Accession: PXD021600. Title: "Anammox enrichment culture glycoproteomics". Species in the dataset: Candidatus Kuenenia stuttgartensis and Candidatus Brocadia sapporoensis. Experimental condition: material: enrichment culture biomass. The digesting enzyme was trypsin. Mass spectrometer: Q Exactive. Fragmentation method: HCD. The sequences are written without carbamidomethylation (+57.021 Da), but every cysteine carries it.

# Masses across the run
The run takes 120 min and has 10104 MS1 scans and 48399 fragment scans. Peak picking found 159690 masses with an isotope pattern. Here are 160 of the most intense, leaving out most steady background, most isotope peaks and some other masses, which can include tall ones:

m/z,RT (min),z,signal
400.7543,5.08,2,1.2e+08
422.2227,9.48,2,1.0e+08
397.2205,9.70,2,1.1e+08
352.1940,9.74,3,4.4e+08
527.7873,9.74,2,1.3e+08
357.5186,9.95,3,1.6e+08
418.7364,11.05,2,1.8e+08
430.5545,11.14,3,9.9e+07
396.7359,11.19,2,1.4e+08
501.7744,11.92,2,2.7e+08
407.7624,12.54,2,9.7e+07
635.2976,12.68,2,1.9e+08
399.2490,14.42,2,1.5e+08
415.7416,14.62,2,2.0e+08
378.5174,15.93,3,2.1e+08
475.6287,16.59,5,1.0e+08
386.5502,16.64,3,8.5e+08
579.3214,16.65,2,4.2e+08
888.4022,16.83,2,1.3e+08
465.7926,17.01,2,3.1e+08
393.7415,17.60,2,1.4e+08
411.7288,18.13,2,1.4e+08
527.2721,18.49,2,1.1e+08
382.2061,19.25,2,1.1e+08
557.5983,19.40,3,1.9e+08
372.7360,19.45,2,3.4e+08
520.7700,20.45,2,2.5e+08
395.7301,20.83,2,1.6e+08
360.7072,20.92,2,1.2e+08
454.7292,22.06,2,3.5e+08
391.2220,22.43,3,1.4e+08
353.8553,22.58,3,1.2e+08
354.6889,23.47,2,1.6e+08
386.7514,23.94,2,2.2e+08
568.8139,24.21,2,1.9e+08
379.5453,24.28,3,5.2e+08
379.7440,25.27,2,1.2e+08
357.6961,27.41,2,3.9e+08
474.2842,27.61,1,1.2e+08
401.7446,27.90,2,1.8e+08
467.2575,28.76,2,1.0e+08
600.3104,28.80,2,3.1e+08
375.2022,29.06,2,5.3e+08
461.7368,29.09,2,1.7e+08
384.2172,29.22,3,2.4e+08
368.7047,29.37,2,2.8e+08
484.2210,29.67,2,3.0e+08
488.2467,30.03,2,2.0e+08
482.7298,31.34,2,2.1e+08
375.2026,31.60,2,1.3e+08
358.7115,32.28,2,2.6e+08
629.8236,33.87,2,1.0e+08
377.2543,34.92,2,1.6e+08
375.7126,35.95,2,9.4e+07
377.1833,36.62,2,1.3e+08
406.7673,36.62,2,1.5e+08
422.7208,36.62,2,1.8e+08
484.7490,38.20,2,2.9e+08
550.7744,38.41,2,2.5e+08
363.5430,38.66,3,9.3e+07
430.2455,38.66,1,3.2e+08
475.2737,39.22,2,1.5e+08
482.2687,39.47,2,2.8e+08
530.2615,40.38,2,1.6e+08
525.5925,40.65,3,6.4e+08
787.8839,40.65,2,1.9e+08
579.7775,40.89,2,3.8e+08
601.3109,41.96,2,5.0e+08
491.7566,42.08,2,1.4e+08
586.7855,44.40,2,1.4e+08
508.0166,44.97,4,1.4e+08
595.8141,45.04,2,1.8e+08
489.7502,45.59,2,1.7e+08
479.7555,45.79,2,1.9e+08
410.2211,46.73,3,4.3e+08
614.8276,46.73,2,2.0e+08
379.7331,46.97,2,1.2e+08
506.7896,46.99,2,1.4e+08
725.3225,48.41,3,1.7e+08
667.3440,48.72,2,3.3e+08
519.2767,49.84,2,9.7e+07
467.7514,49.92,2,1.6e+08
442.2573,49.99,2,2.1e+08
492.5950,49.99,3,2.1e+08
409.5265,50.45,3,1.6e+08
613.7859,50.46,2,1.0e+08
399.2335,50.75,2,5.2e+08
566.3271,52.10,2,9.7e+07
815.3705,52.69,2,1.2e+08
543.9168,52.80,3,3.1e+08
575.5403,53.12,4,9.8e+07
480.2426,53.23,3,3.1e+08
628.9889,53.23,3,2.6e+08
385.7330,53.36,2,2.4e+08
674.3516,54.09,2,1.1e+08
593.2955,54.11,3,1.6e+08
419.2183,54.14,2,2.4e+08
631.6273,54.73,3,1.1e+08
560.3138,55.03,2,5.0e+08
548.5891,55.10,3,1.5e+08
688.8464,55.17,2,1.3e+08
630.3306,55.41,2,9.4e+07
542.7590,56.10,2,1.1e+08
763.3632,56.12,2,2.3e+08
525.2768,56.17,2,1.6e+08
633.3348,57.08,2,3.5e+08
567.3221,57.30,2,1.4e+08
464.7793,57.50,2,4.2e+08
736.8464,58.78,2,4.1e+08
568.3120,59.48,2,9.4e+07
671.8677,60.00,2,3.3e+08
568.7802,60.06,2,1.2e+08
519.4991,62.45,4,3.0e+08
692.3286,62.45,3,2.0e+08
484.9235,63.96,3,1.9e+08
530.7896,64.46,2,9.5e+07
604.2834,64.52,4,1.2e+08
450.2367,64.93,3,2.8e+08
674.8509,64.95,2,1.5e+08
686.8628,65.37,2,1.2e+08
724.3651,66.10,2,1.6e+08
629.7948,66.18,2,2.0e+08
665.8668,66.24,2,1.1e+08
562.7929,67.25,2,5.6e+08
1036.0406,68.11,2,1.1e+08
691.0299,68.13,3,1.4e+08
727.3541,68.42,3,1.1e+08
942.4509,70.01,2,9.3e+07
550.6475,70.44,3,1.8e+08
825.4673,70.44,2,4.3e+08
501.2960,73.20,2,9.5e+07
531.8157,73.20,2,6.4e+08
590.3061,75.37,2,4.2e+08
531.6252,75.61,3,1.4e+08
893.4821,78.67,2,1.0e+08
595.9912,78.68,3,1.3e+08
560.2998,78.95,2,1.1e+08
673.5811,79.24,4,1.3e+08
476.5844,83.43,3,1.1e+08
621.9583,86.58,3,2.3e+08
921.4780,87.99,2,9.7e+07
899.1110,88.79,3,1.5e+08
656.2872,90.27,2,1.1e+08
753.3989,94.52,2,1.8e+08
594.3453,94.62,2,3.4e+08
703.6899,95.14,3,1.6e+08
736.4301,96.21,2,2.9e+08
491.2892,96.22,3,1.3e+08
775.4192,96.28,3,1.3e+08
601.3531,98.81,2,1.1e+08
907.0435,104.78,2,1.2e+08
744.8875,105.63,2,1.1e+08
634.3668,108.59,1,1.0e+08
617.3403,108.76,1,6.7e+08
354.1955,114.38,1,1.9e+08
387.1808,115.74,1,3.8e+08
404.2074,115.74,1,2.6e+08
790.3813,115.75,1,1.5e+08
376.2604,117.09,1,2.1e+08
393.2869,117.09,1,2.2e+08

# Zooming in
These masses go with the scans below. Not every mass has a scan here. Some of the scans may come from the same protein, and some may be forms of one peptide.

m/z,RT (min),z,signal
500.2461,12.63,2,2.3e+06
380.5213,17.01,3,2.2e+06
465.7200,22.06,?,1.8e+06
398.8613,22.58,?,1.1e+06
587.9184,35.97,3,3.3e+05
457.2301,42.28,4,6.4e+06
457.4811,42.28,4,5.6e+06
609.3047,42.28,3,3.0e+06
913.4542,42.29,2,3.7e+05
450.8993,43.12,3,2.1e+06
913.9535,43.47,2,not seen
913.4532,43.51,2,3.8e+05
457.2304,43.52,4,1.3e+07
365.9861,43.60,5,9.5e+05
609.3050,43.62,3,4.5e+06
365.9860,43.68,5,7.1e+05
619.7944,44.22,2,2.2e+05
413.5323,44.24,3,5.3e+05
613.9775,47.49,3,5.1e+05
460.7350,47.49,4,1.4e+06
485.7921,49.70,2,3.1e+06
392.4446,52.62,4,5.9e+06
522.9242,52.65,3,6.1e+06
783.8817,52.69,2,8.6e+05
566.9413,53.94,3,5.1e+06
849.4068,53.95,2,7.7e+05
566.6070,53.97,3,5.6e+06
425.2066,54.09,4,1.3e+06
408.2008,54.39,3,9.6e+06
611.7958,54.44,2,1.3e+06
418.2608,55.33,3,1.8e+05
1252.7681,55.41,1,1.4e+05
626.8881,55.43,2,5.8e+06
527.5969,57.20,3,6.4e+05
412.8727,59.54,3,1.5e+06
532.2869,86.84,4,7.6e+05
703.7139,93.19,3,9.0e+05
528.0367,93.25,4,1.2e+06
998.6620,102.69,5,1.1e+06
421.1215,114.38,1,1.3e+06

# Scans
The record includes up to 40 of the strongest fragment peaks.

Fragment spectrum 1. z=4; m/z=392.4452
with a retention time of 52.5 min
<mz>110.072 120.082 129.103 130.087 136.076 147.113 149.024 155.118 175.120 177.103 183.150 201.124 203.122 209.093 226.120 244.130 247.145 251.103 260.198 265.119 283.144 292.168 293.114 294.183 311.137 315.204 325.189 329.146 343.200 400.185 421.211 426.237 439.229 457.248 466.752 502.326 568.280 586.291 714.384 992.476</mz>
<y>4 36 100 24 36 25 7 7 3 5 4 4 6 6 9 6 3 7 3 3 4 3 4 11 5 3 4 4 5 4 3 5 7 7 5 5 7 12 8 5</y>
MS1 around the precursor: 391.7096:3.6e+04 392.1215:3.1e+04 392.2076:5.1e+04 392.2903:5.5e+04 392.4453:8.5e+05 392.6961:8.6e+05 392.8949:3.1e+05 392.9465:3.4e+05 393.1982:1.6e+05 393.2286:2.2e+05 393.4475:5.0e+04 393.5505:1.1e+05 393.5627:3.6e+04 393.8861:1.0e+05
Top candidate: TDKVMDYKEYFK
Chance of being right: 99%
Source protein: Hypothetical (Triheme) protein (KsCSTR_28140, Q1Q0T9, Kuenenia stuttgartiensis)
Matched peaks:
imm. F 120.082
y1-H2O 129.103
y1-NH3 130.087
imm. Y 136.076
y1 147.113
internal-DK 244.130
internal-EY-CO 265.119
internal-YK 292.168
internal-EY 293.114
y2 294.183
internal-DKV 343.200
internal-YKE 421.211
b4-H2O 426.237
y6²⁺ 439.229
y3 457.248
y4-H2O 568.280
y4 586.291
y5 714.384
y7 992.476

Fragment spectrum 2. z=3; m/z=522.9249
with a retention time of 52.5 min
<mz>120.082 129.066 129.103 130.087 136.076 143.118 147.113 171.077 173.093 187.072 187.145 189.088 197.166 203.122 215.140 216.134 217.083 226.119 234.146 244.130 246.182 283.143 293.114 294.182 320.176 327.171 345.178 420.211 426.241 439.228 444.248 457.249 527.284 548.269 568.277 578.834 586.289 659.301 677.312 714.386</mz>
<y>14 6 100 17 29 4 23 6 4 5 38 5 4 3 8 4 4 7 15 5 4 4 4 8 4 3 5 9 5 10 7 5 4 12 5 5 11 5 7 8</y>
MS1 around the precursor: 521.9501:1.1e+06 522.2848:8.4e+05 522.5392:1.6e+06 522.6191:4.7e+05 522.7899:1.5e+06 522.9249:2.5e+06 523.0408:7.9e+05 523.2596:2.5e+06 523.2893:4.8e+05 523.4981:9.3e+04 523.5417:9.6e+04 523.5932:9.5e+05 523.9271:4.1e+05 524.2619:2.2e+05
The same neutral mass as scan 1, in a different charge state and at about the same time. The peaks in common include that scan's y1, y2, y3, y4, y5 and y6²⁺.
Top candidate: TDKVMDYKEYFK
Chance of being right: 99%
Source protein: Hypothetical (Triheme) protein (KsCSTR_28140, Q1Q0T9, Kuenenia stuttgartiensis)
Matched peaks:
imm. F 120.082
y1-H2O 129.103
y1-NH3 130.087
imm. Y 136.076
y1 147.113
b3²⁺ 173.093
a2 189.088
b2 217.083
y2 294.182
b3-H2O 327.171
b3 345.178
b4-H2O 426.241
y6²⁺ 439.228
b4 444.248
y3 457.249
y4-H2O 568.277
y4 586.289
y5 714.386

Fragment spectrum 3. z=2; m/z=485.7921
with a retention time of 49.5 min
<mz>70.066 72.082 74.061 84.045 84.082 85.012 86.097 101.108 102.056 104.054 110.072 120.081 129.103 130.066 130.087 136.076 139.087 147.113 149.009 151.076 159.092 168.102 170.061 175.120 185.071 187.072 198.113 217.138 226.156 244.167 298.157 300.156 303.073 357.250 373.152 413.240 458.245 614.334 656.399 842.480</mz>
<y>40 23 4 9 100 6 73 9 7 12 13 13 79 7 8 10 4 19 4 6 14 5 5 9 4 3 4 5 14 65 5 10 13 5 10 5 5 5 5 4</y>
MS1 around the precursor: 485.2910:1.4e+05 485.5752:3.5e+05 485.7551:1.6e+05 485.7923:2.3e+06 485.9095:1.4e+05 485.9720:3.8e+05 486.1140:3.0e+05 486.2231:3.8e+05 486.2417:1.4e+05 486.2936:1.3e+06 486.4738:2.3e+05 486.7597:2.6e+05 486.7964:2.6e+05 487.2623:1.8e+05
Top candidate: KWADILPK
Chance of being right: 99%
Source protein: Hypothetical (Triheme) protein (KsCSTR_28140, Q1Q0T9, Kuenenia stuttgartiensis)
Matched peaks:
imm. P 70.066
imm. K-NH3 84.082
imm. L/I 86.097
a1 101.108
y1-H2O 129.103
y1-NH3 130.087
y1 147.113
imm. W 159.092
y2-H2O 226.156
y2 244.167
b2-NH3 298.157
internal-ADI 300.156
y3 357.250
internal-WAD 373.152
internal-ADIL 413.240
b5 614.334
y6 656.399
y7 842.480

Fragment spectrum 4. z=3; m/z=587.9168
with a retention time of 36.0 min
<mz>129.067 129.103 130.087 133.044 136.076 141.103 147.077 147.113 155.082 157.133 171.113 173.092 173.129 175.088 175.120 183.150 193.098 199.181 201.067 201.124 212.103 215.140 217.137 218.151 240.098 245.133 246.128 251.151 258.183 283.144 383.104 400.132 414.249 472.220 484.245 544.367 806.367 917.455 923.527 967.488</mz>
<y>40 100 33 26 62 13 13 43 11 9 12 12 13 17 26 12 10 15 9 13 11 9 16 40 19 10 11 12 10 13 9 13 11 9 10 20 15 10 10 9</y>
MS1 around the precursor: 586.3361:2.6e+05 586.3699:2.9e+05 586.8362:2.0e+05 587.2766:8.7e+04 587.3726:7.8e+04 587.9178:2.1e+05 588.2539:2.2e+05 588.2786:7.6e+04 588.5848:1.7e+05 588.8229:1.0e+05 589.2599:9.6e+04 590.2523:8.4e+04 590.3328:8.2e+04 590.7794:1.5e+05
Top candidate: EQCLQCHWESADAK
Chance of being right: 90%
Source protein: Hypothetical (Triheme) protein (KsCSTR_28140, Q1Q0T9, Kuenenia stuttgartiensis)
Matched peaks:
y1-H2O 129.103
y1-NH3 130.087
imm. C(cam) 133.044
y1 147.113
y2-NH3 201.124
y2 218.151
b2-H2O 240.098
y5²⁺ 246.128
b3-H2O 400.132
y8²⁺ 472.220
y7 806.367

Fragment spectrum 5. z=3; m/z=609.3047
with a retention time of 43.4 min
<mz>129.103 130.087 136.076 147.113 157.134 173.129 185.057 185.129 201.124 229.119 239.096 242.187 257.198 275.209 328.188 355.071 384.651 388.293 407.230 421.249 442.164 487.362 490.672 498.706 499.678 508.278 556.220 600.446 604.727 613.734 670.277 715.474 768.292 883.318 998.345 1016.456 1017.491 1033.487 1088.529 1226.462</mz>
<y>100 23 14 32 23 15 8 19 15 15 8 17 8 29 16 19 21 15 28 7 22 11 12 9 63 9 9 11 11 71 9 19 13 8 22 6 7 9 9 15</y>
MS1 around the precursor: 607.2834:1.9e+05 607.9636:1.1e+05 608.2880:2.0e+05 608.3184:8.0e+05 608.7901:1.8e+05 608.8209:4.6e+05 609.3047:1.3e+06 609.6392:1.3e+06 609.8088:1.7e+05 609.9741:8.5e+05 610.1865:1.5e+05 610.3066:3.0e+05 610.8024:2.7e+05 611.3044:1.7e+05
Top candidate: DDHRDEDDIDLVIKK
Chance of being right: 99%
Source protein: Hypothetical (Triheme) protein (KsCSTR_28140, Q1Q0T9, Kuenenia stuttgartiensis)
Matched peaks:
y1-H2O 129.103
y1-NH3 130.087
y1 147.113
internal-DI-CO 201.124
internal-DI 229.119
internal-IK 242.187
y2-H2O 257.198
y2 275.209
internal-DLV 328.188
b6²⁺ 384.651
y3 388.293
b7²⁺ 442.164
y4 487.362
b8-H2O²⁺ 490.672
b8²⁺ 499.678
b9²⁺ 556.220
y5 600.446
b10-H2O²⁺ 604.727
b10²⁺ 613.734
b11²⁺ 670.277
y6 715.474
b6 768.292
b7 883.318
b8 998.345
b10 1226.462

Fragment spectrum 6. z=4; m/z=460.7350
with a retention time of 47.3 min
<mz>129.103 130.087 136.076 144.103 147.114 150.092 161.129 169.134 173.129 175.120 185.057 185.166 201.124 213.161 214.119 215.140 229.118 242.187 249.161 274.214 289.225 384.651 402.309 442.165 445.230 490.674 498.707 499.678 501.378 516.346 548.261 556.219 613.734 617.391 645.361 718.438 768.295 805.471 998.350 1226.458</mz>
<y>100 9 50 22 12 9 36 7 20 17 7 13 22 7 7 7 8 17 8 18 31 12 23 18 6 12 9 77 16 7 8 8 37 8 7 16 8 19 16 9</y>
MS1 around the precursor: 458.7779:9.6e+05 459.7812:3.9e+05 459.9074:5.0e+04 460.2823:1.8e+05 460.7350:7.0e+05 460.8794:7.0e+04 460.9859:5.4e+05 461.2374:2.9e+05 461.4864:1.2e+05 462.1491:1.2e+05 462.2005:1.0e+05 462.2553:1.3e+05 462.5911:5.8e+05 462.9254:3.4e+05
Compared with scan 5, the neutral mass is about 14.02 Da heavier. Shared peaks include scan 5's b6²⁺, b7²⁺, b8, b8²⁺, b9²⁺, b10, b10²⁺ and y1. Shifted by that mass: scan 5's y2 to 289.225, y3 to 402.309, y4 to 501.378.
Top candidate: DDHRDEDDIDLVIK[+14.0157]K
Chance of being right: 90%
Source protein: Hypothetical (Triheme) protein (KsCSTR_28140, Q1Q0T9, Kuenenia stuttgartiensis)
Matched peaks:
y1-H2O 129.103
y1-NH3 130.087
y1 147.114
y2 289.225
b6²⁺ 384.651
y3 402.309
b7²⁺ 442.165
b8-H2O²⁺ 490.674
b8²⁺ 499.678
y4 501.378
b9²⁺ 556.219
b10²⁺ 613.734
b6 768.295
b8 998.350
b10 1226.458

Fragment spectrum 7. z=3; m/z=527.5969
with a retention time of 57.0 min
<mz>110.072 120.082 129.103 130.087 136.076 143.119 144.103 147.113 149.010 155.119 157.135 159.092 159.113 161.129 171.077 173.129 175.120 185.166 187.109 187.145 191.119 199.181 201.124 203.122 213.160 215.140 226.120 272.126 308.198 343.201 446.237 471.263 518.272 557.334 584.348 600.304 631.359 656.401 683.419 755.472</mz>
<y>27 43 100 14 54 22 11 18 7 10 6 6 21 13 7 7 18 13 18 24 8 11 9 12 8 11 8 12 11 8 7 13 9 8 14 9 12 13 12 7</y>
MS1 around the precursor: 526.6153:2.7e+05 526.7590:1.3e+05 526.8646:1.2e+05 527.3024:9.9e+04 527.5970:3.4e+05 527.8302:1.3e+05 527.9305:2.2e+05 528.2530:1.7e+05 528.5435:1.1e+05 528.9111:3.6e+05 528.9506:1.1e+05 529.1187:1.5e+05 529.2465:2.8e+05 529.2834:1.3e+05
Top candidate: not identified

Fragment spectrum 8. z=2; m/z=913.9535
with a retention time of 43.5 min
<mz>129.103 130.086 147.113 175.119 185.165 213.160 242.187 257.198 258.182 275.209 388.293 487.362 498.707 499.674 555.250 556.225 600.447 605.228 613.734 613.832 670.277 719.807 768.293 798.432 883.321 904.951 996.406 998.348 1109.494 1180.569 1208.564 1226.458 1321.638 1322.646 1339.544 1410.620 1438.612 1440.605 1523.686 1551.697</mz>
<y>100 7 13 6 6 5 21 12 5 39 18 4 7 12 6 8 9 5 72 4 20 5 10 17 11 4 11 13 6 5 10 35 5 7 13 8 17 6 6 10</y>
Top candidate: DDHRDEDDIDLVIKK isolated at M+1
Chance of being right: 99%
Source protein: Hypothetical (Triheme) protein (KsCSTR_28140, Q1Q0T9, Kuenenia stuttgartiensis)
Matched peaks:
y1-H2O 129.103
y1-NH3 130.086
y1 147.113
internal-LV-CO 185.165
internal-LV 213.160
internal-IK 242.187
y2-H2O 257.198
y2-NH3 258.182
y2 275.209
y3 388.293
y4 487.362
b8²⁺ 499.674
b9²⁺ 556.225
y5 600.447
b10²⁺ 613.734
b11²⁺ 670.277
b12²⁺ 719.807
b6 768.293
y13²⁺ 798.432
b7 883.321
b8 998.348
b10 1226.458
b11 1339.544
a12 1410.620
b12 1438.612
b13 1551.697

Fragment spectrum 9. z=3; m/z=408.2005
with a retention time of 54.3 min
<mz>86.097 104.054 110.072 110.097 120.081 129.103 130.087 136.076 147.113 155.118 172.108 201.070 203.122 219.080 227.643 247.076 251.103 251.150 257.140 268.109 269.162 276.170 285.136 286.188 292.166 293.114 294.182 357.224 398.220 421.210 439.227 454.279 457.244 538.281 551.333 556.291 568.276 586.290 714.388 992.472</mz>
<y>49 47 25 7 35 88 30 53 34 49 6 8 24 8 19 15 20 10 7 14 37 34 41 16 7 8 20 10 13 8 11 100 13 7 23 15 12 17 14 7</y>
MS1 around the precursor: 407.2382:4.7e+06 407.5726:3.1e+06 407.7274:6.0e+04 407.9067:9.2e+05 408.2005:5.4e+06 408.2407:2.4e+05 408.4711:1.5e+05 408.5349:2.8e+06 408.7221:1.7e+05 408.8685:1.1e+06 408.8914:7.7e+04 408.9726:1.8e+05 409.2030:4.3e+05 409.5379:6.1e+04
Relative to scan 1, the neutral mass is about 344.17 Da lighter. Recurring here: scan 1's y1, y2, y3, y4, y5, y6²⁺ and y7.
Top candidate: VMDYKEYFK
Chance of being right: 99%
Source protein: Hypothetical (Triheme) protein (KsCSTR_28140, Q1Q0T9, Kuenenia stuttgartiensis)
Matched peaks:
imm. M 104.054
imm. F 120.081
y1-H2O 129.103
y1-NH3 130.087
imm. Y 136.076
y1 147.113
a2 203.122
y2-H2O 276.170
y4-NH3²⁺ 285.136
y2 294.182
internal-YKE 421.210
y6²⁺ 439.227
y3 457.244
y4-H2O 568.276
y4 586.290
y5 714.388
y7 992.472

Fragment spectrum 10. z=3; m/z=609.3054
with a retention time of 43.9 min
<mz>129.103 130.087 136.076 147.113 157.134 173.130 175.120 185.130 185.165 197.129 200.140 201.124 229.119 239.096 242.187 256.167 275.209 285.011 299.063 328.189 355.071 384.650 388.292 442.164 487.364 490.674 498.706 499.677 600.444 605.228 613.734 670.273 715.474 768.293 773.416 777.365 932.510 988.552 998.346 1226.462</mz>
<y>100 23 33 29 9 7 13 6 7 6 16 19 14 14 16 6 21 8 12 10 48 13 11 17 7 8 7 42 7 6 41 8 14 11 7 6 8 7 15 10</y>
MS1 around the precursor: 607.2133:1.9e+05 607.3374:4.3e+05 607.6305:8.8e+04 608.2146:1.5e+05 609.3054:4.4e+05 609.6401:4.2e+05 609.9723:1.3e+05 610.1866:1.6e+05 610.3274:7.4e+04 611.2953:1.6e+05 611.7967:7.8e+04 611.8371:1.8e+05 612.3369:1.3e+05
The same precursor as scan 5 and at about the same time. The peaks in common include that scan's b10²⁺, b11²⁺, y1, y2, y3, y4, y5 and y6.
Top candidate: DDHRDEDDIDLVIKK
Chance of being right: 99%
Source protein: Hypothetical (Triheme) protein (KsCSTR_28140, Q1Q0T9, Kuenenia stuttgartiensis)
Matched peaks:
y1-H2O 129.103
y1-NH3 130.087
y1 147.113
internal-DI-CO 201.124
internal-DI 229.119
internal-IK 242.187
y2 275.209
internal-DLV 328.189
b6²⁺ 384.650
y3 388.292
b7²⁺ 442.164
y4 487.364
b8-H2O²⁺ 490.674
b8²⁺ 499.677
y5 600.444
b10²⁺ 613.734
b11²⁺ 670.273
y6 715.474
b6 768.293
b8 998.346
b10 1226.462

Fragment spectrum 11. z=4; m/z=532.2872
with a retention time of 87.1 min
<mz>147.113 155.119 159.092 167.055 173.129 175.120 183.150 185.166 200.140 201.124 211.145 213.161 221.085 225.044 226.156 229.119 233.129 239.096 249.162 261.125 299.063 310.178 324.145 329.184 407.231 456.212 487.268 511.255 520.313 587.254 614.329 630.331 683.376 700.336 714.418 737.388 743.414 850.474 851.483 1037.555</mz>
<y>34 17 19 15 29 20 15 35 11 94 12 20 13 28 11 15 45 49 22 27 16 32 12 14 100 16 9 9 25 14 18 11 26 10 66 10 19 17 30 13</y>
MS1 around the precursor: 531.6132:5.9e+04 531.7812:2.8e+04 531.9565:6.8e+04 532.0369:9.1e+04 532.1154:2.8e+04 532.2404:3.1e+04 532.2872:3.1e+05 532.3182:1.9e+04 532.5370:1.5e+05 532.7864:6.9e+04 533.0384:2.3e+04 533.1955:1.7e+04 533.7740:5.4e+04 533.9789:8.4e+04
Top candidate: KW[+15.9949]ADILPKDDMLYLPYK isolated at M+1
Chance of being right: 75%
Alternatives: KWADILPKDDM[+15.9949]LYLPYK isolated at M+1 15%
The site of the modification is ambiguous.
Source protein: Hypothetical (Triheme) protein (KsCSTR_28140, Q1Q0T9, Kuenenia stuttgartiensis)
Matched peaks, assuming the first:
y1 147.113
imm. W 159.092
y2 310.178
y3 407.231
internal-PKDD 456.212
y4 520.313
internal-PKDDM 587.254
b5 630.331
y5 683.376
internal-PKDDML 700.336
b6 743.414

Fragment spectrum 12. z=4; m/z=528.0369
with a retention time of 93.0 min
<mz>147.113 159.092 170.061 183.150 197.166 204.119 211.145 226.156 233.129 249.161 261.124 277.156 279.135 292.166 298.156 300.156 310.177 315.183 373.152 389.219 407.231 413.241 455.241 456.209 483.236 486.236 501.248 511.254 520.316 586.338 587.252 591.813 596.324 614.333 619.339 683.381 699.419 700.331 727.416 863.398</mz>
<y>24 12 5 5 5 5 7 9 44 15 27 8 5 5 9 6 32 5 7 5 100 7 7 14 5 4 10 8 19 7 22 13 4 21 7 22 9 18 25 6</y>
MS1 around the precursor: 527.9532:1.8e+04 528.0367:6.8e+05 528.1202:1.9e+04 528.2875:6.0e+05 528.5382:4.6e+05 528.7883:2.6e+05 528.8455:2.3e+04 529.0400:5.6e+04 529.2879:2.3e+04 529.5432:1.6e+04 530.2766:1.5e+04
Top candidate: KWADILPKDDMLYLPYK
Chance of being right: 99%
Source protein: Hypothetical (Triheme) protein (KsCSTR_28140, Q1Q0T9, Kuenenia stuttgartiensis)
Matched peaks:
y1 147.113
imm. W 159.092
internal-LP-CO 183.150
y3²⁺ 204.119
internal-LP 211.145
internal-PK 226.156
internal-PY-CO 233.129
internal-LY-CO 249.161
internal-PY 261.124
internal-LY 277.156
y2-H2O 292.166
b2-NH3 298.156
internal-ADI 300.156
y2 310.177
b2 315.183
internal-WAD 373.152
y3-H2O 389.219
y3 407.231
internal-ADIL 413.241
internal-PKDD 456.209
b4-H2O 483.236
internal-WADI 486.236
b4 501.248
y4 520.316
a5 586.338
internal-PKDDM 587.252
b10²⁺ 591.813
b5-H2O 596.324
b5 614.333
y5 683.381
a6 699.419
internal-PKDDML 700.331
b6 727.416

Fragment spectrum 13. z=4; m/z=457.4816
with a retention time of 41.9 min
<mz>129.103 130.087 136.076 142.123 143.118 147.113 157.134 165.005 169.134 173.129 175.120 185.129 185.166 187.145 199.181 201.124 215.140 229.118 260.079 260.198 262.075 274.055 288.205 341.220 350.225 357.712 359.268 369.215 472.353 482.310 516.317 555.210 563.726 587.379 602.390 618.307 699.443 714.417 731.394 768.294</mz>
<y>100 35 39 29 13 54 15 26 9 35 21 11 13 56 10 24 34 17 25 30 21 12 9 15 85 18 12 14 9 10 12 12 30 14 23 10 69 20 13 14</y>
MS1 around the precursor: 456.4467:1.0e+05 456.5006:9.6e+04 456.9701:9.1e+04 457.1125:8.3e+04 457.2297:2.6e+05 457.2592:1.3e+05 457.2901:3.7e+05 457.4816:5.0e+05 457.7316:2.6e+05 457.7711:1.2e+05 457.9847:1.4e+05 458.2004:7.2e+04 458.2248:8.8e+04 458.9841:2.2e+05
Top candidate: KDDHRDEDDIDLVIK isolated at M+1
Chance of being right: 90%
Source protein: Hypothetical (Triheme) protein (KsCSTR_28140, Q1Q0T9, Kuenenia stuttgartiensis)
Matched peaks:
y1-H2O 129.103
y1-NH3 130.087
y1 147.113
y2 260.198
y3 359.268
y4 472.353
b9-NH3²⁺ 555.210
b9²⁺ 563.726
y5 587.379

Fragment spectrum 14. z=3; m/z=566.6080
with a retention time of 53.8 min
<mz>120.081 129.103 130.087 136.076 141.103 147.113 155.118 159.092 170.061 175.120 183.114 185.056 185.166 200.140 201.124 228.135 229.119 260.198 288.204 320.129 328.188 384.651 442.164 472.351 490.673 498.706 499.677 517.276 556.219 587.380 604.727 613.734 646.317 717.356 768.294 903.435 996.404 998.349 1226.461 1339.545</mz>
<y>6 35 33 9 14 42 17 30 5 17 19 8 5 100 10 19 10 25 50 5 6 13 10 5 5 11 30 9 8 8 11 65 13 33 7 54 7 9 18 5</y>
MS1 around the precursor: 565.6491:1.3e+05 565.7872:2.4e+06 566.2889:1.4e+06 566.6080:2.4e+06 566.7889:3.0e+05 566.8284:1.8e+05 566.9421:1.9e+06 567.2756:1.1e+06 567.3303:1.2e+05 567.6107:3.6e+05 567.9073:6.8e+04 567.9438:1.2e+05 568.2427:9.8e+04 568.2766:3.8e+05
Compared with scan 5, this peptide measures about 128.09 Da lighter. Shared peaks include scan 5's b6²⁺, b7²⁺, b8, b8²⁺, b9²⁺, b10, b10²⁺ and y1. Moved by the same mass: that scan's y3 to 260.198 (y2 here), y5 to 472.351 (y4 here), y6 to 587.380 (y5 here).
Top candidate: DDHRDEDDIDLVIK
Chance of being right: 99%
Source protein: Hypothetical (Triheme) protein (KsCSTR_28140, Q1Q0T9, Kuenenia stuttgartiensis)
Matched peaks:
y1-H2O 129.103
y1-NH3 130.087
y1 147.113
y2 260.198
b5²⁺ 320.129
internal-DLV 328.188
b6²⁺ 384.651
b7²⁺ 442.164
y4 472.351
b8-H2O²⁺ 490.673
b8²⁺ 499.677
b9²⁺ 556.219
y5 587.380
b10-H2O²⁺ 604.727
b10²⁺ 613.734
b6 768.294
b8 998.349
b10 1226.461
b11 1339.545

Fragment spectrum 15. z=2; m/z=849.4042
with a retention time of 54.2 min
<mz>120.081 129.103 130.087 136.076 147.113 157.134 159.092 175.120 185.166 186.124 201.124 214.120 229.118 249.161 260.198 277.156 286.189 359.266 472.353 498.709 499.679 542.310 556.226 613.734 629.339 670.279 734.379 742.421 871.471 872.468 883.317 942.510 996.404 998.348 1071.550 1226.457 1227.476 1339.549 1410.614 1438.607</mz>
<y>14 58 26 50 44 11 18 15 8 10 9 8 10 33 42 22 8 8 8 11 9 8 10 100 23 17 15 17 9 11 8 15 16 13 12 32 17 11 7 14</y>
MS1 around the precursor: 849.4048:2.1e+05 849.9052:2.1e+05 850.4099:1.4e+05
The same neutral mass as scan 14, in a different charge state and at about the same time. The peaks in common include scan 14's b8²⁺, b9²⁺, b10, b10²⁺, b11, y1, y2 and y4.
Top candidate: DDHRDEDDIDLVIK
Chance of being right: 99%
Source protein: Hypothetical (Triheme) protein (KsCSTR_28140, Q1Q0T9, Kuenenia stuttgartiensis)
Matched peaks:
y1-H2O 129.103
y1-NH3 130.087
y1 147.113
internal-DI-CO 201.124
internal-DI 229.118
y2 260.198
y3 359.266
y4 472.353
b8²⁺ 499.679
b9²⁺ 556.226
b10²⁺ 613.734
b11²⁺ 670.279
y12²⁺ 734.379
b7 883.317
b8 998.348
b10 1226.457
b11 1339.549
a12 1410.614
b12 1438.607

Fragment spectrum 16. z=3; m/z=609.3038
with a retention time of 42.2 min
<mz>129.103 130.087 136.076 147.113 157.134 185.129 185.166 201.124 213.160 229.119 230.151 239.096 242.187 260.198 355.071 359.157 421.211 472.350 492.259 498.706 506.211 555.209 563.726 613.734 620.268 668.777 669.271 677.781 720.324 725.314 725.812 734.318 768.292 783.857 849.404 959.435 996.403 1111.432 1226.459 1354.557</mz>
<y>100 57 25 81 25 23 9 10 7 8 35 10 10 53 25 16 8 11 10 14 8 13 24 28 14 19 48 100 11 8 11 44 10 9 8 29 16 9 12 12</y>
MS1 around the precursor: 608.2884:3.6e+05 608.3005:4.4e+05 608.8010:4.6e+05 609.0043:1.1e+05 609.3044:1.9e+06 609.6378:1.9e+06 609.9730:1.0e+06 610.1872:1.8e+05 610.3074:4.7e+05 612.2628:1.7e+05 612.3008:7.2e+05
Compared with scan 14, this peptide measures about 128.09 Da heavier. Recurring here: that scan's y1, y2 and y4. Shifted by that mass, divided by the ion's charge: that scan's b7²⁺ to 506.211 (b8²⁺ here), b8²⁺ to 563.726 (b9²⁺ here), b9²⁺ to 620.268 (b10²⁺ here), b10 to 1354.557 (b11 here), b10²⁺ to 677.781 (b11²⁺ here).
Top candidate: KDDHRDEDDIDLVIK
Chance of being right: 99%
Source protein: Hypothetical (Triheme) protein (KsCSTR_28140, Q1Q0T9, Kuenenia stuttgartiensis)
Matched peaks:
y1-H2O 129.103
y1-NH3 130.087
y1 147.113
internal-LV-CO 185.166
internal-DI-CO 201.124
internal-LV 213.160
internal-DI 229.119
y2-H2O 242.187
y2 260.198
b3 359.157
y4 472.350
b8²⁺ 506.211
b9-NH3²⁺ 555.209
b9²⁺ 563.726
b10²⁺ 620.268
b11-H2O²⁺ 668.777
b11-NH3²⁺ 669.271
b11²⁺ 677.781
b12-H2O²⁺ 725.314
b12-NH3²⁺ 725.812
b12²⁺ 734.318
b13²⁺ 783.857
y14²⁺ 849.404
b11 1354.557

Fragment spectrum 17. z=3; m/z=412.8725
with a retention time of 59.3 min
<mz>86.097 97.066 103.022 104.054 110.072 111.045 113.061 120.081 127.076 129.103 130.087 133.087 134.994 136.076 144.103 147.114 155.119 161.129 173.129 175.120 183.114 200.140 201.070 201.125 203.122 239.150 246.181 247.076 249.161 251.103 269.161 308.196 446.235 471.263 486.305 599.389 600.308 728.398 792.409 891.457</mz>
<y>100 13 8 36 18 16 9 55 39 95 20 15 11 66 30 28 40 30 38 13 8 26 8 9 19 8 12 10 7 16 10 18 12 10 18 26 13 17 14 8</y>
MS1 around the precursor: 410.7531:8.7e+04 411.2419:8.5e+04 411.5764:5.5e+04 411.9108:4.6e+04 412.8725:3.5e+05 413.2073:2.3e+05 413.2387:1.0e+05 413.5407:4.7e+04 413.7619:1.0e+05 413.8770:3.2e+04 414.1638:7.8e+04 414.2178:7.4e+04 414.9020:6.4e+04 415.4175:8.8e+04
Top candidate: no peptide assigned

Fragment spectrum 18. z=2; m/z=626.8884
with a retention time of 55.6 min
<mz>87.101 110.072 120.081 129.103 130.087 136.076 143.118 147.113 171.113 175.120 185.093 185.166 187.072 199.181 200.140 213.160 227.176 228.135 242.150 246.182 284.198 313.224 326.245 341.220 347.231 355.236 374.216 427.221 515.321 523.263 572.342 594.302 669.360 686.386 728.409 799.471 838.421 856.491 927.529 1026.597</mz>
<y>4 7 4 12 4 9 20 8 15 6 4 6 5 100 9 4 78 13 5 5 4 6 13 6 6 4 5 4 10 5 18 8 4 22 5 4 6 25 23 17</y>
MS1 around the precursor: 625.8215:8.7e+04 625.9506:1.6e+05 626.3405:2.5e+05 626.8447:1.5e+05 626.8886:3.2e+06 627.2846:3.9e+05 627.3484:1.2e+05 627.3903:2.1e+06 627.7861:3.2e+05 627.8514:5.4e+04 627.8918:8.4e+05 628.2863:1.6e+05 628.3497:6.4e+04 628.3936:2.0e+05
Top candidate: LIVAGINGPATVK
Chance of being right: 99%
Source protein: Hypothetical (Triheme) protein (KsCSTR_28140, Q1Q0T9, Kuenenia stuttgartiensis)
Matched peaks:
y1-H2O 129.103
y1-NH3 130.087
internal-VA-CO 143.118
y1 147.113
internal-VA 171.113
internal-IV-CO 185.166
a2 199.181
internal-IN-CO 200.140
internal-IV 213.160
b2 227.176
internal-IN 228.135
internal-AGI 242.150
y2 246.182
internal-IVA 284.198
b3 326.245
internal-IVAG 341.220
y3 347.231
y5 515.321
y6 572.342
y7-NH3 669.360
y7 686.386
y8 799.471
y9 856.491
y10 927.529
y11 1026.597

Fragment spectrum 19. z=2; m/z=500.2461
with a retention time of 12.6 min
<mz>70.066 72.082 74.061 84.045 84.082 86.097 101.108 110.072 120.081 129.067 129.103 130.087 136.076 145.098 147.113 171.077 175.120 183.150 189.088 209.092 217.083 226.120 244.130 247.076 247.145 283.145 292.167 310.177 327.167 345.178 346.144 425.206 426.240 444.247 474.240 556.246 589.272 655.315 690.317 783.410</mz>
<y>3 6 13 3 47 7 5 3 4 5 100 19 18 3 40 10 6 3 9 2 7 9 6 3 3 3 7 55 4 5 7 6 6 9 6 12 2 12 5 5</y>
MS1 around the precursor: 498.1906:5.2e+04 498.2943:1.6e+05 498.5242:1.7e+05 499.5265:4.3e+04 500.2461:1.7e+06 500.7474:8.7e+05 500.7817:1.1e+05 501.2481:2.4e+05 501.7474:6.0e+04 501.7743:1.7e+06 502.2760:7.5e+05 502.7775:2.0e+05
Relative to scan 2, the neutral mass is about 567.28 Da lighter. Shared peaks include that scan's b2, b3, b4 and y1.
Top candidate: TDKVMDYK
Chance of being right: 99%
Source protein: Hypothetical (Triheme) protein (KsCSTR_28140, Q1Q0T9, Kuenenia stuttgartiensis)
Matched peaks:
imm. V 72.082
a1 74.061
imm. K-NH3 84.082
imm. K 101.108
y1-H2O 129.103
y1-NH3 130.087
imm. Y 136.076
y1 147.113
a2 189.088
b2 217.083
internal-DK 244.130
internal-MD 247.076
y2-H2O 292.167
y2 310.177
b3-H2O 327.167
b3 345.178
internal-VMD 346.144
y3 425.206
b4-H2O 426.240
b4 444.247
internal-DKVM 474.240
y4 556.246
y5 655.315
b6 690.317
y6 783.410

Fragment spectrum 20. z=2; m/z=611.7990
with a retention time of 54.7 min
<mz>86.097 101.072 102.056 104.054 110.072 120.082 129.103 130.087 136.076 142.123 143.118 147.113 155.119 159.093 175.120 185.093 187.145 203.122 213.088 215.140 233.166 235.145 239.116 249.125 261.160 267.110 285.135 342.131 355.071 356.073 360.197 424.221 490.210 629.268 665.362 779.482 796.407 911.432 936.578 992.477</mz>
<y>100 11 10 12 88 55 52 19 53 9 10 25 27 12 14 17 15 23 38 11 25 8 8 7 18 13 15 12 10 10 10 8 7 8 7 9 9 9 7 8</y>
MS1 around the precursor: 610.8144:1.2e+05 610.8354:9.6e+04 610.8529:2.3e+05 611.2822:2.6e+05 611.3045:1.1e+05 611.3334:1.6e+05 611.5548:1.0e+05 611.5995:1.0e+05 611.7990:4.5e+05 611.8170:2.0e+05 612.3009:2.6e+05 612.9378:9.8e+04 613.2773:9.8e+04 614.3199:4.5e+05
Top candidate: VMDYKEYFK
Chance of being right: 90%
Source protein: Hypothetical (Triheme) protein (KsCSTR_28140, Q1Q0T9, Kuenenia stuttgartiensis)
Matched peaks:
imm. E 102.056
imm. M 104.054
imm. F 120.082
y1-H2O 129.103
y1-NH3 130.087
imm. Y 136.076
y1 147.113
a2 203.122
y4-NH3²⁺ 285.135
y7 992.477
Another precursor seems to contribute: LTPDMAGINYK, charge 2, m/z 611.81; its peaks: b2 215.140, y3 424.221, y6 665.362, y7 796.407, y8 911.432

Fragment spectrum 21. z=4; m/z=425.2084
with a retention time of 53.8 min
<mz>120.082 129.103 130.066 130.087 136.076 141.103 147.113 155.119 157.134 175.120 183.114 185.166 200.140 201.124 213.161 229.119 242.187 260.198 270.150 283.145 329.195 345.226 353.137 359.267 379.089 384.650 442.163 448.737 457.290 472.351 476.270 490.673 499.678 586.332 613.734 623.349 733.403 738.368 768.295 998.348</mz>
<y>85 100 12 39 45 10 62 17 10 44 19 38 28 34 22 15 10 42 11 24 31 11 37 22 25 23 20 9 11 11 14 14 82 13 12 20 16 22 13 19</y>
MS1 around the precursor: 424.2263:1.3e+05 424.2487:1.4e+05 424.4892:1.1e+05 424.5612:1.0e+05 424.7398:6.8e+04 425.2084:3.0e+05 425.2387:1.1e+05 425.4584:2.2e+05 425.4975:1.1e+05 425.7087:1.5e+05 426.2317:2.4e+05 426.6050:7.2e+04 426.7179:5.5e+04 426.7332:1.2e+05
Same neutral mass as scan 14, at another charge and at about the same time. The peaks in common include scan 14's b6²⁺, b7²⁺, b8, b8²⁺, b10²⁺, y1, y2 and y4.
Top candidate: DDHRDEDDIDLVIK
Chance of being right: 99%
Source protein: Hypothetical (Triheme) protein (KsCSTR_28140, Q1Q0T9, Kuenenia stuttgartiensis)
Matched peaks:
y1-H2O 129.103
y1-NH3 130.087
y1 147.113
y2-H2O 242.187
y2 260.198
y3 359.267
b6²⁺ 384.650
b7²⁺ 442.163
y4 472.351
b8-H2O²⁺ 490.673
b8²⁺ 499.678
b10²⁺ 613.734
b6 768.295
b8 998.348

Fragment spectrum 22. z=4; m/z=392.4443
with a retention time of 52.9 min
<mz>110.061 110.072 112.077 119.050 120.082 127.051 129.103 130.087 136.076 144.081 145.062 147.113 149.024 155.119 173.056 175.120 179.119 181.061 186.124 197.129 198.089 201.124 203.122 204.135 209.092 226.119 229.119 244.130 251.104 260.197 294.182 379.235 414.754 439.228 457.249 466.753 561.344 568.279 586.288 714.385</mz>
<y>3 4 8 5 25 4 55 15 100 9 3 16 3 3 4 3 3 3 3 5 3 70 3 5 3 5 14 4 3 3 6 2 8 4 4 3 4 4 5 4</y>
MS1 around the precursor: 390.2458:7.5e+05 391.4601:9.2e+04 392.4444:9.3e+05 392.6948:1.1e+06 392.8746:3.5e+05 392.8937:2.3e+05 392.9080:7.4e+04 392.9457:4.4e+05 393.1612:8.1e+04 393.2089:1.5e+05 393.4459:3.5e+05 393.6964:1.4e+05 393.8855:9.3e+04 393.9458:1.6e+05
Same precursor as scan 1 and at about the same time. Shared peaks include scan 1's y1, y2, y3, y4, y5 and y6²⁺.
Top candidate: TDKVMDYKEYFK
Chance of being right: 99%
Source protein: Hypothetical (Triheme) protein (KsCSTR_28140, Q1Q0T9, Kuenenia stuttgartiensis)
Matched peaks:
imm. F 120.082
y1-H2O 129.103
y1-NH3 130.087
imm. Y 136.076
y1 147.113
internal-DK 244.130
y2 294.182
y6²⁺ 439.228
y3 457.249
y4-H2O 568.279
y4 586.288
y5 714.385

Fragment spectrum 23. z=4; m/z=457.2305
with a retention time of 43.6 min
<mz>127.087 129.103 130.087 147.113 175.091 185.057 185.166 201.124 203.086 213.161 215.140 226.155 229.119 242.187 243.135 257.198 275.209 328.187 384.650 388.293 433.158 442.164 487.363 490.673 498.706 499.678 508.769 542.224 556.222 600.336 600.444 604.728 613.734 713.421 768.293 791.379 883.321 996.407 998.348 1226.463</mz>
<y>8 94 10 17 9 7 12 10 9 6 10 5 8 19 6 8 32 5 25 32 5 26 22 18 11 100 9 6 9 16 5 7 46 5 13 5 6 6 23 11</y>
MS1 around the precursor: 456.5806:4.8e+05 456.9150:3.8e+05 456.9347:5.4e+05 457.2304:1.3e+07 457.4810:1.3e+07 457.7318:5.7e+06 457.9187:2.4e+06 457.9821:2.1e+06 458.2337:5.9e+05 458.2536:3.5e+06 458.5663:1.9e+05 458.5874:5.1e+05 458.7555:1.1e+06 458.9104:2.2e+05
Same neutral mass as scan 5, at another charge and at about the same time. Recurring here: that scan's b9²⁺, b10, b10²⁺, y1, y2, y3, y4 and y5.
Top candidate: DDHRDEDDIDLVIKK
Chance of being right: 99%
Source protein: Hypothetical (Triheme) protein (KsCSTR_28140, Q1Q0T9, Kuenenia stuttgartiensis)
Matched peaks:
y1-H2O 129.103
y1-NH3 130.087
y1 147.113
internal-LV-CO 185.166
internal-DI-CO 201.124
internal-LV 213.161
internal-DI 229.119
internal-IK 242.187
y2-H2O 257.198
y2 275.209
internal-DLV 328.187
b6²⁺ 384.650
y3 388.293
b7-H2O²⁺ 433.158
b7²⁺ 442.164
y4 487.363
b8-H2O²⁺ 490.673
b8²⁺ 499.678
b9²⁺ 556.222
y5 600.444
b10-H2O²⁺ 604.728
b10²⁺ 613.734
b6 768.293
b7 883.321
b8 998.348
b10 1226.463

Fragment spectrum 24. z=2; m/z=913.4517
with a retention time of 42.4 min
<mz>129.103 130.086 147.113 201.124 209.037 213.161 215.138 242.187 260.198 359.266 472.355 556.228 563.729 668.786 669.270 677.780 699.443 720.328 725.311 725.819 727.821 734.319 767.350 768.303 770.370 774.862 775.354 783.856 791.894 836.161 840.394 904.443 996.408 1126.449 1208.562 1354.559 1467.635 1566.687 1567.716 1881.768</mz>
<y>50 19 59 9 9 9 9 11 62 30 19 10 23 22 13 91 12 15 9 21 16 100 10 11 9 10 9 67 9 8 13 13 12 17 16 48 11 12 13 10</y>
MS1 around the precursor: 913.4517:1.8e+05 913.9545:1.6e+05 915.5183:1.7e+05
The same neutral mass as scan 16, in a different charge state and at about the same time. Recurring here: scan 16's b9²⁺, b11, b11²⁺, b12²⁺, b13²⁺, y1, y2 and y4.
Top candidate: KDDHRDEDDIDLVIK
Chance of being right: 99%
Source protein: Hypothetical (Triheme) protein (KsCSTR_28140, Q1Q0T9, Kuenenia stuttgartiensis)
Matched peaks:
y1-H2O 129.103
y1-NH3 130.086
y1 147.113
internal-LV 213.161
y2-H2O 242.187
y2 260.198
y3 359.266
y4 472.355
b9²⁺ 563.729
b11-H2O²⁺ 668.786
b11-NH3²⁺ 669.270
b11²⁺ 677.780
b12-H2O²⁺ 725.311
b12-NH3²⁺ 725.819
b12²⁺ 734.319
b6 767.350
b13-H2O²⁺ 774.862
b13-NH3²⁺ 775.354
b13²⁺ 783.856
y13²⁺ 791.894
b14²⁺ 840.394
prec-H2O²⁺ 904.443
b9 1126.449
b11 1354.559
b12 1467.635
b13 1566.687

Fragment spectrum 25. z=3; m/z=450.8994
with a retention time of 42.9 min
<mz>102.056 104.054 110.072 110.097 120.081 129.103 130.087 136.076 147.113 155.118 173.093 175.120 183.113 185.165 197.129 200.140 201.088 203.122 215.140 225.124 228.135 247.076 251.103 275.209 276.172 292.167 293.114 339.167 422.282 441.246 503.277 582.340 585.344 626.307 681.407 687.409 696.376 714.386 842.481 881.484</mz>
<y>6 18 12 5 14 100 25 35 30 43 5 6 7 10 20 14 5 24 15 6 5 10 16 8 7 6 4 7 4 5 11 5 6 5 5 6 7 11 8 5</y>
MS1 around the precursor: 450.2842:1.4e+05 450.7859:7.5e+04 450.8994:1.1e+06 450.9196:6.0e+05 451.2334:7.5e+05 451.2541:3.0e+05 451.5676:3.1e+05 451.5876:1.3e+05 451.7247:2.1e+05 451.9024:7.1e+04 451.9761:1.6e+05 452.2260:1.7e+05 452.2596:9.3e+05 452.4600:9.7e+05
Compared with scan 9, the neutral mass is about 128.10 Da heavier. Shared peaks include scan 9's y1. Moved by the same mass, divided by the ion's charge: scan 9's y2 to 422.282 (y3 here), y3 to 585.344 (y4 here), y4 to 714.386 (y5 here), y5 to 842.481 (y6 here), y6²⁺ to 503.277 (y7²⁺ here).
Top candidate: VMDYKEYFKK
Chance of being right: 99%
Source protein: Hypothetical (Triheme) protein (KsCSTR_28140, Q1Q0T9, Kuenenia stuttgartiensis)
Matched peaks:
imm. E 102.056
imm. M 104.054
imm. F 120.081
y1-H2O 129.103
y1-NH3 130.087
imm. Y 136.076
y1 147.113
a2 203.122
y2 275.209
y3 422.282
y7²⁺ 503.277
y4 585.344
y9²⁺ 626.307
y5-H2O 696.376
y5 714.386
y6 842.481

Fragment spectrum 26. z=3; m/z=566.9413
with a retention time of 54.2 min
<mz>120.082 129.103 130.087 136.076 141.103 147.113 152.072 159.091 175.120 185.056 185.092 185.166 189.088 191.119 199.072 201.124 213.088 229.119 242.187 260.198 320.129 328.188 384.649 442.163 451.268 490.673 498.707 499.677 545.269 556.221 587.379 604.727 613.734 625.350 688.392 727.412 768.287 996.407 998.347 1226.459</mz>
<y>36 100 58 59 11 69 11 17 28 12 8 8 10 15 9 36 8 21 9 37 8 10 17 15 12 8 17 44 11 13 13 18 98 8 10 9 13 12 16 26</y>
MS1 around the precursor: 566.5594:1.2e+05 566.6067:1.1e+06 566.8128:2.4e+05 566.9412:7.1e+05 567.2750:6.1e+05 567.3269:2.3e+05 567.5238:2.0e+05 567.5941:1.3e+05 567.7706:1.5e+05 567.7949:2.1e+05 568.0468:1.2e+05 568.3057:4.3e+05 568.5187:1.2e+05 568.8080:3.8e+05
Top candidate: DDHRDEDDIDLVIK isolated at M+1
Chance of being right: 99%
Source protein: Hypothetical (Triheme) protein (KsCSTR_28140, Q1Q0T9, Kuenenia stuttgartiensis)
Matched peaks:
y1-H2O 129.103
y1-NH3 130.087
y1 147.113
internal-DI-CO 201.124
internal-DI 229.119
y2-H2O 242.187
y2 260.198
b5²⁺ 320.129
internal-DLV 328.188
b6²⁺ 384.649
b7²⁺ 442.163
b8-H2O²⁺ 490.673
b8²⁺ 499.677
b9²⁺ 556.221
y5 587.379
b10-H2O²⁺ 604.727
b10²⁺ 613.734
b6 768.287
b8 998.347
b10 1226.459

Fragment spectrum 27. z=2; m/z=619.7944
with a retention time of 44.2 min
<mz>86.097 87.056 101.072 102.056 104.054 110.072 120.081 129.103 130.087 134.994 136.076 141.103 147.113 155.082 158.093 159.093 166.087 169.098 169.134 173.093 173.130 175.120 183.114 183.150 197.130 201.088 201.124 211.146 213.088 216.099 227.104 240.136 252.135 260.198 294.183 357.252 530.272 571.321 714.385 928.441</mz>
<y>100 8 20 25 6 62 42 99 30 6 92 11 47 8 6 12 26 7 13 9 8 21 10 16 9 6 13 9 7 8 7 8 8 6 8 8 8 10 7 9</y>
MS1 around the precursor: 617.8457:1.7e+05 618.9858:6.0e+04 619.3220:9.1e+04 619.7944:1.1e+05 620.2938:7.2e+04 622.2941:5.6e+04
Compared with scan 9, the neutral mass is about 15.99 Da heavier. Shared peaks include scan 9's y1, y2 and y5.
Top candidate: VM[+15.9949]DYKEYFK
Chance of being right: 90%
Source protein: Hypothetical (Triheme) protein (KsCSTR_28140, Q1Q0T9, Kuenenia stuttgartiensis)
Matched peaks:
imm. E 102.056
imm. M 104.054
imm. F 120.081
y1-H2O 129.103
y1-NH3 130.087
imm. Y 136.076
y1 147.113
b2-CH4SO 183.114
y2 294.183
y5 714.385

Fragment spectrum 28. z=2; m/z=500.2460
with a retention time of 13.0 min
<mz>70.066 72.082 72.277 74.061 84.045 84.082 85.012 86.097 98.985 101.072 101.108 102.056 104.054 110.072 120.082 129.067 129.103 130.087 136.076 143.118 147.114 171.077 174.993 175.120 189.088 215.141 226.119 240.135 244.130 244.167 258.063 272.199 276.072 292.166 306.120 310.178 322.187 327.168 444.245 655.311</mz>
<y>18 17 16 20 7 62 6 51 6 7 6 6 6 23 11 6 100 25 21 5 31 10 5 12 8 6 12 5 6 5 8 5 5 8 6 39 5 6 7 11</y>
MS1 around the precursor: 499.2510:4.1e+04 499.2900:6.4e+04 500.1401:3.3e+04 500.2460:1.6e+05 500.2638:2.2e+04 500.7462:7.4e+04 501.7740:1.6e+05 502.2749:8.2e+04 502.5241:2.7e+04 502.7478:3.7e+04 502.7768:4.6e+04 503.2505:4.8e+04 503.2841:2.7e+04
The same precursor as scan 19 and at about the same time. Recurring here: that scan's b4, y1, y2 and y5.
Top candidate: TDKVMDYK
Chance of being right: 99%
Source protein: Hypothetical (Triheme) protein (KsCSTR_28140, Q1Q0T9, Kuenenia stuttgartiensis)
Matched peaks:
imm. V 72.082
a1 74.061
imm. K-NH3 84.082
imm. K 101.108
imm. M 104.054
y1-H2O 129.103
y1-NH3 130.087
imm. Y 136.076
y1 147.114
a2 189.088
y2-H2O 292.166
y2 310.178
b3-H2O 327.168
b4 444.245
y5 655.311

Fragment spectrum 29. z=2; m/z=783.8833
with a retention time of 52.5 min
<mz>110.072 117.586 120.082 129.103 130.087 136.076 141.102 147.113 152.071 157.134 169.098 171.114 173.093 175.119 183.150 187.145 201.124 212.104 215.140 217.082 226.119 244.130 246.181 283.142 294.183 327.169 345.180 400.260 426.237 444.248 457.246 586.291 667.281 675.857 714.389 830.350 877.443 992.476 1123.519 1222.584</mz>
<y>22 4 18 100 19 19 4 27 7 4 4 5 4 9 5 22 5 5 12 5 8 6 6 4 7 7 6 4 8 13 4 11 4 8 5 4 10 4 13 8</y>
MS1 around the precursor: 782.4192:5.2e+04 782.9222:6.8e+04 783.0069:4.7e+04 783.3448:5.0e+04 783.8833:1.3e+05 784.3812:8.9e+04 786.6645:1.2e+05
Same neutral mass as scan 1, in a different charge state and at about the same time. Recurring here: that scan's y1, y2, y3, y4, y5 and y7.
Top candidate: TDKVMDYKEYFK
Chance of being right: 99%
Source protein: Hypothetical (Triheme) protein (KsCSTR_28140, Q1Q0T9, Kuenenia stuttgartiensis)
Matched peaks:
imm. F 120.082
y1-H2O 129.103
y1-NH3 130.087
imm. Y 136.076
y1 147.113
b2 217.082
internal-DK 244.130
y2 294.183
b3-H2O 327.169
b3 345.180
b4-H2O 426.237
b4 444.248
y3 457.246
y4 586.291
y5 714.389
y6 877.443
y7 992.476
y8 1123.519
y9 1222.584

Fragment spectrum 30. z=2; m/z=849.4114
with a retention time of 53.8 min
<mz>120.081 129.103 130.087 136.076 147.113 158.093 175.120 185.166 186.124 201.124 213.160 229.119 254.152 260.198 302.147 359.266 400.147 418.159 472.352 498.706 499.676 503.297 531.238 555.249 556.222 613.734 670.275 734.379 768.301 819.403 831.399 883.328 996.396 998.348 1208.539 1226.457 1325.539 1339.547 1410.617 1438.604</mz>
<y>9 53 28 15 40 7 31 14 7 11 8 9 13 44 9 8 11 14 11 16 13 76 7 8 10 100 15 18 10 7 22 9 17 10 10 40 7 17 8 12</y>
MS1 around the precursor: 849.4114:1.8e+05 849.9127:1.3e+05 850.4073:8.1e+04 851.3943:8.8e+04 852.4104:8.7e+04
The same neutral mass as scan 21, in a different charge state and at about the same time. Shared peaks include scan 21's b6, b8, b8²⁺, b10²⁺, y1, y2, y3 and y4.
Top candidate: DDHRDEDDIDLVIK
Chance of being right: 90%
Source protein: Hypothetical (Triheme) protein (KsCSTR_28140, Q1Q0T9, Kuenenia stuttgartiensis)
Matched peaks:
y1-H2O 129.103
y1-NH3 130.087
y1 147.113
internal-LV-CO 185.166
internal-DI-CO 201.124
internal-LV 213.160
internal-DI 229.119
y2 260.198
y3 359.266
y4 472.352
b8²⁺ 499.676
b9²⁺ 556.222
b10²⁺ 613.734
b11²⁺ 670.275
y12²⁺ 734.379
b6 768.301
b7 883.328
b8 998.348
b10 1226.457
b11 1339.547
a12 1410.617
b12 1438.604

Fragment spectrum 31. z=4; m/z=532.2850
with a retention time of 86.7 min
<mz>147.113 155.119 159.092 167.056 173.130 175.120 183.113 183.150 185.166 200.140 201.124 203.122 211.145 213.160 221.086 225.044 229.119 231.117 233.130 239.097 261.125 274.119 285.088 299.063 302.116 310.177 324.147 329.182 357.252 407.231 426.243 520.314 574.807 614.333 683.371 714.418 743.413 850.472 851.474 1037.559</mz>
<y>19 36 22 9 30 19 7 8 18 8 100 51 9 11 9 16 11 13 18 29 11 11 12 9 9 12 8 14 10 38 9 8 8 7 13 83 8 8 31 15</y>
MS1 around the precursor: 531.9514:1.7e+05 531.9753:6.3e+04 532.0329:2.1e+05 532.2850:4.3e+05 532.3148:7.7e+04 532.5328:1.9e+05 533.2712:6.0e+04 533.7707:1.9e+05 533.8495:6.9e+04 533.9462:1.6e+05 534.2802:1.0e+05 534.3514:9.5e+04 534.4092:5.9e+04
Top candidate: KWADILPKDDM[+15.9949]LYLPYK isolated at M+1
Chance of being right: 60%
Alternatives: KW[+15.9949]ADILPKDDMLYLPYK isolated at M+1 25%
The site of the modification is ambiguous.
Source protein: Hypothetical (Triheme) protein (KsCSTR_28140, Q1Q0T9, Kuenenia stuttgartiensis)
Matched peaks, assuming the first:
y1 147.113
imm. W 159.092
y2 310.177
y3 407.231
y4 520.314
b5 614.333
y5 683.371

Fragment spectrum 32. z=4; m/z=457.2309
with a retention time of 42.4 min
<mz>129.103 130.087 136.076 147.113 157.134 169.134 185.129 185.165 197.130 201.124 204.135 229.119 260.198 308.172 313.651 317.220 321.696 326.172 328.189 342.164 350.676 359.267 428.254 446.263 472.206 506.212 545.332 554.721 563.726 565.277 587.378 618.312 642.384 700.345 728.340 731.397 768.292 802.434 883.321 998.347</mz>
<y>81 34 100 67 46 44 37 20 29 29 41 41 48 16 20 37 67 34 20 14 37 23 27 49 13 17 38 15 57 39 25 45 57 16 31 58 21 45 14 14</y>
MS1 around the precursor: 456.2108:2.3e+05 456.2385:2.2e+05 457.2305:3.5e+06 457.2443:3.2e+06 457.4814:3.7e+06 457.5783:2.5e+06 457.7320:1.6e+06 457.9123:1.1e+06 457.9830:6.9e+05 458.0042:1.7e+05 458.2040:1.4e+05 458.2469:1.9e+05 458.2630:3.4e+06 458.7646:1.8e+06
Same neutral mass as scan 16, in a different charge state and at about the same time. Recurring here: that scan's b8²⁺, b9²⁺, y1 and y2.
Top candidate: KDDHRDEDDIDLVIK
Chance of being right: 90%
Source protein: Hypothetical (Triheme) protein (KsCSTR_28140, Q1Q0T9, Kuenenia stuttgartiensis)
Matched peaks:
y1-H2O 129.103
y1-NH3 130.087
y1 147.113
y2 260.198
y3 359.267
b8²⁺ 506.212
b9-H2O²⁺ 554.721
b9²⁺ 563.726
y5 587.378
Another precursor seems to contribute: GLHEAGYPVELGK, charge 3, m/z 457.24; its peaks: y2 204.135, b3 308.172, y3 317.220, y4 446.263, y5 545.332, b6 565.277, y6 642.384, b7 728.340

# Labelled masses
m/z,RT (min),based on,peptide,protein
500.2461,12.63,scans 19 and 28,TDKVMDYK,Hypothetical (Triheme) protein (Q1Q0T9)
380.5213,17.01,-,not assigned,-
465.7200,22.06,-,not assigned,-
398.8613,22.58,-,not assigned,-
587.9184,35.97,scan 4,EQCLQCHWESADAK,Hypothetical (Triheme) protein (Q1Q0T9)
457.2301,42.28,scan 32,KDDHRDEDDIDLVIK,Hypothetical (Triheme) protein (Q1Q0T9)
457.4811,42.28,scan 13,KDDHRDEDDIDLVIK isolated at M+1,Hypothetical (Triheme) protein (Q1Q0T9)
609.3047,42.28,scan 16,KDDHRDEDDIDLVIK,Hypothetical (Triheme) protein (Q1Q0T9)
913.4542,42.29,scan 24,KDDHRDEDDIDLVIK,Hypothetical (Triheme) protein (Q1Q0T9)
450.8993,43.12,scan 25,VMDYKEYFKK,Hypothetical (Triheme) protein (Q1Q0T9)
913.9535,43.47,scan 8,DDHRDEDDIDLVIKK isolated at M+1,Hypothetical (Triheme) protein (Q1Q0T9)
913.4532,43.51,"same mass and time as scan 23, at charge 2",DDHRDEDDIDLVIKK,Hypothetical (Triheme) protein (Q1Q0T9)
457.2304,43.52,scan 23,DDHRDEDDIDLVIKK,Hypothetical (Triheme) protein (Q1Q0T9)
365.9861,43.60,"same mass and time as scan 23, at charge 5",DDHRDEDDIDLVIKK,Hypothetical (Triheme) protein (Q1Q0T9)
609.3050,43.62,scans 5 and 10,DDHRDEDDIDLVIKK,Hypothetical (Triheme) protein (Q1Q0T9)
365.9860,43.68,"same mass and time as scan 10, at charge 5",DDHRDEDDIDLVIKK,Hypothetical (Triheme) protein (Q1Q0T9)
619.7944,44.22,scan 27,VM[+15.9949]DYKEYFK,Hypothetical (Triheme) protein (Q1Q0T9)
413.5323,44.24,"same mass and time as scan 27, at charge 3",VM[+15.9949]DYKEYFK,Hypothetical (Triheme) protein (Q1Q0T9)
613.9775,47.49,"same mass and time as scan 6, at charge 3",DDHRDEDDIDLVIK[+14.0157]K,Hypothetical (Triheme) protein (Q1Q0T9)
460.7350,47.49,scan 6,DDHRDEDDIDLVIK[+14.0157]K,Hypothetical (Triheme) protein (Q1Q0T9)
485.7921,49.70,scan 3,KWADILPK,Hypothetical (Triheme) protein (Q1Q0T9)
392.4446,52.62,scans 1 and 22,TDKVMDYKEYFK,Hypothetical (Triheme) protein (Q1Q0T9)
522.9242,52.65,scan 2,TDKVMDYKEYFK,Hypothetical (Triheme) protein (Q1Q0T9)
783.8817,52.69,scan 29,TDKVMDYKEYFK,Hypothetical (Triheme) protein (Q1Q0T9)
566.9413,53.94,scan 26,DDHRDEDDIDLVIK isolated at M+1,Hypothetical (Triheme) protein (Q1Q0T9)
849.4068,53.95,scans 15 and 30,DDHRDEDDIDLVIK,Hypothetical (Triheme) protein (Q1Q0T9)
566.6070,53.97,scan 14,DDHRDEDDIDLVIK,Hypothetical (Triheme) protein (Q1Q0T9)
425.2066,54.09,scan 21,DDHRDEDDIDLVIK,Hypothetical (Triheme) protein (Q1Q0T9)
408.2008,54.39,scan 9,VMDYKEYFK,Hypothetical (Triheme) protein (Q1Q0T9)
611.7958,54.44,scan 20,VMDYKEYFK,Hypothetical (Triheme) protein (Q1Q0T9)
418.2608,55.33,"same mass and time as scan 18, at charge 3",LIVAGINGPATVK,Hypothetical (Triheme) protein (Q1Q0T9)
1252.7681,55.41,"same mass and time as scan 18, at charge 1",LIVAGINGPATVK,Hypothetical (Triheme) protein (Q1Q0T9)
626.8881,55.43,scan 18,LIVAGINGPATVK,Hypothetical (Triheme) protein (Q1Q0T9)
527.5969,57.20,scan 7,not assigned,-
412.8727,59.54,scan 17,not assigned,-
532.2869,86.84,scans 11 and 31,KW[+15.9949]ADILPKDDMLYLPYK isolated at M+1 (site uncertain),Hypothetical (Triheme) protein (Q1Q0T9)
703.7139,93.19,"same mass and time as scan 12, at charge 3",KWADILPKDDMLYLPYK,Hypothetical (Triheme) protein (Q1Q0T9)
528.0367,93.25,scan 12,KWADILPKDDMLYLPYK,Hypothetical (Triheme) protein (Q1Q0T9)
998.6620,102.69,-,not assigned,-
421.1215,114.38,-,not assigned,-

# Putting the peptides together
- Scans 1, 2, 3, 4, 5, 6, 8, 9, 10, 11, 12, 13, 14, 15, 16, 18, 19, 20, 21, 22, 23, 24, 25, 26, 27, 28, 29, 30, 31 and 32: 11 peptides of Hypothetical (Triheme) protein (KsCSTR_28140, Q1Q0T9, Kuenenia stuttgartiensis). These scans cover residues 150-176, 182-209 and 217-233 of its 236 residues.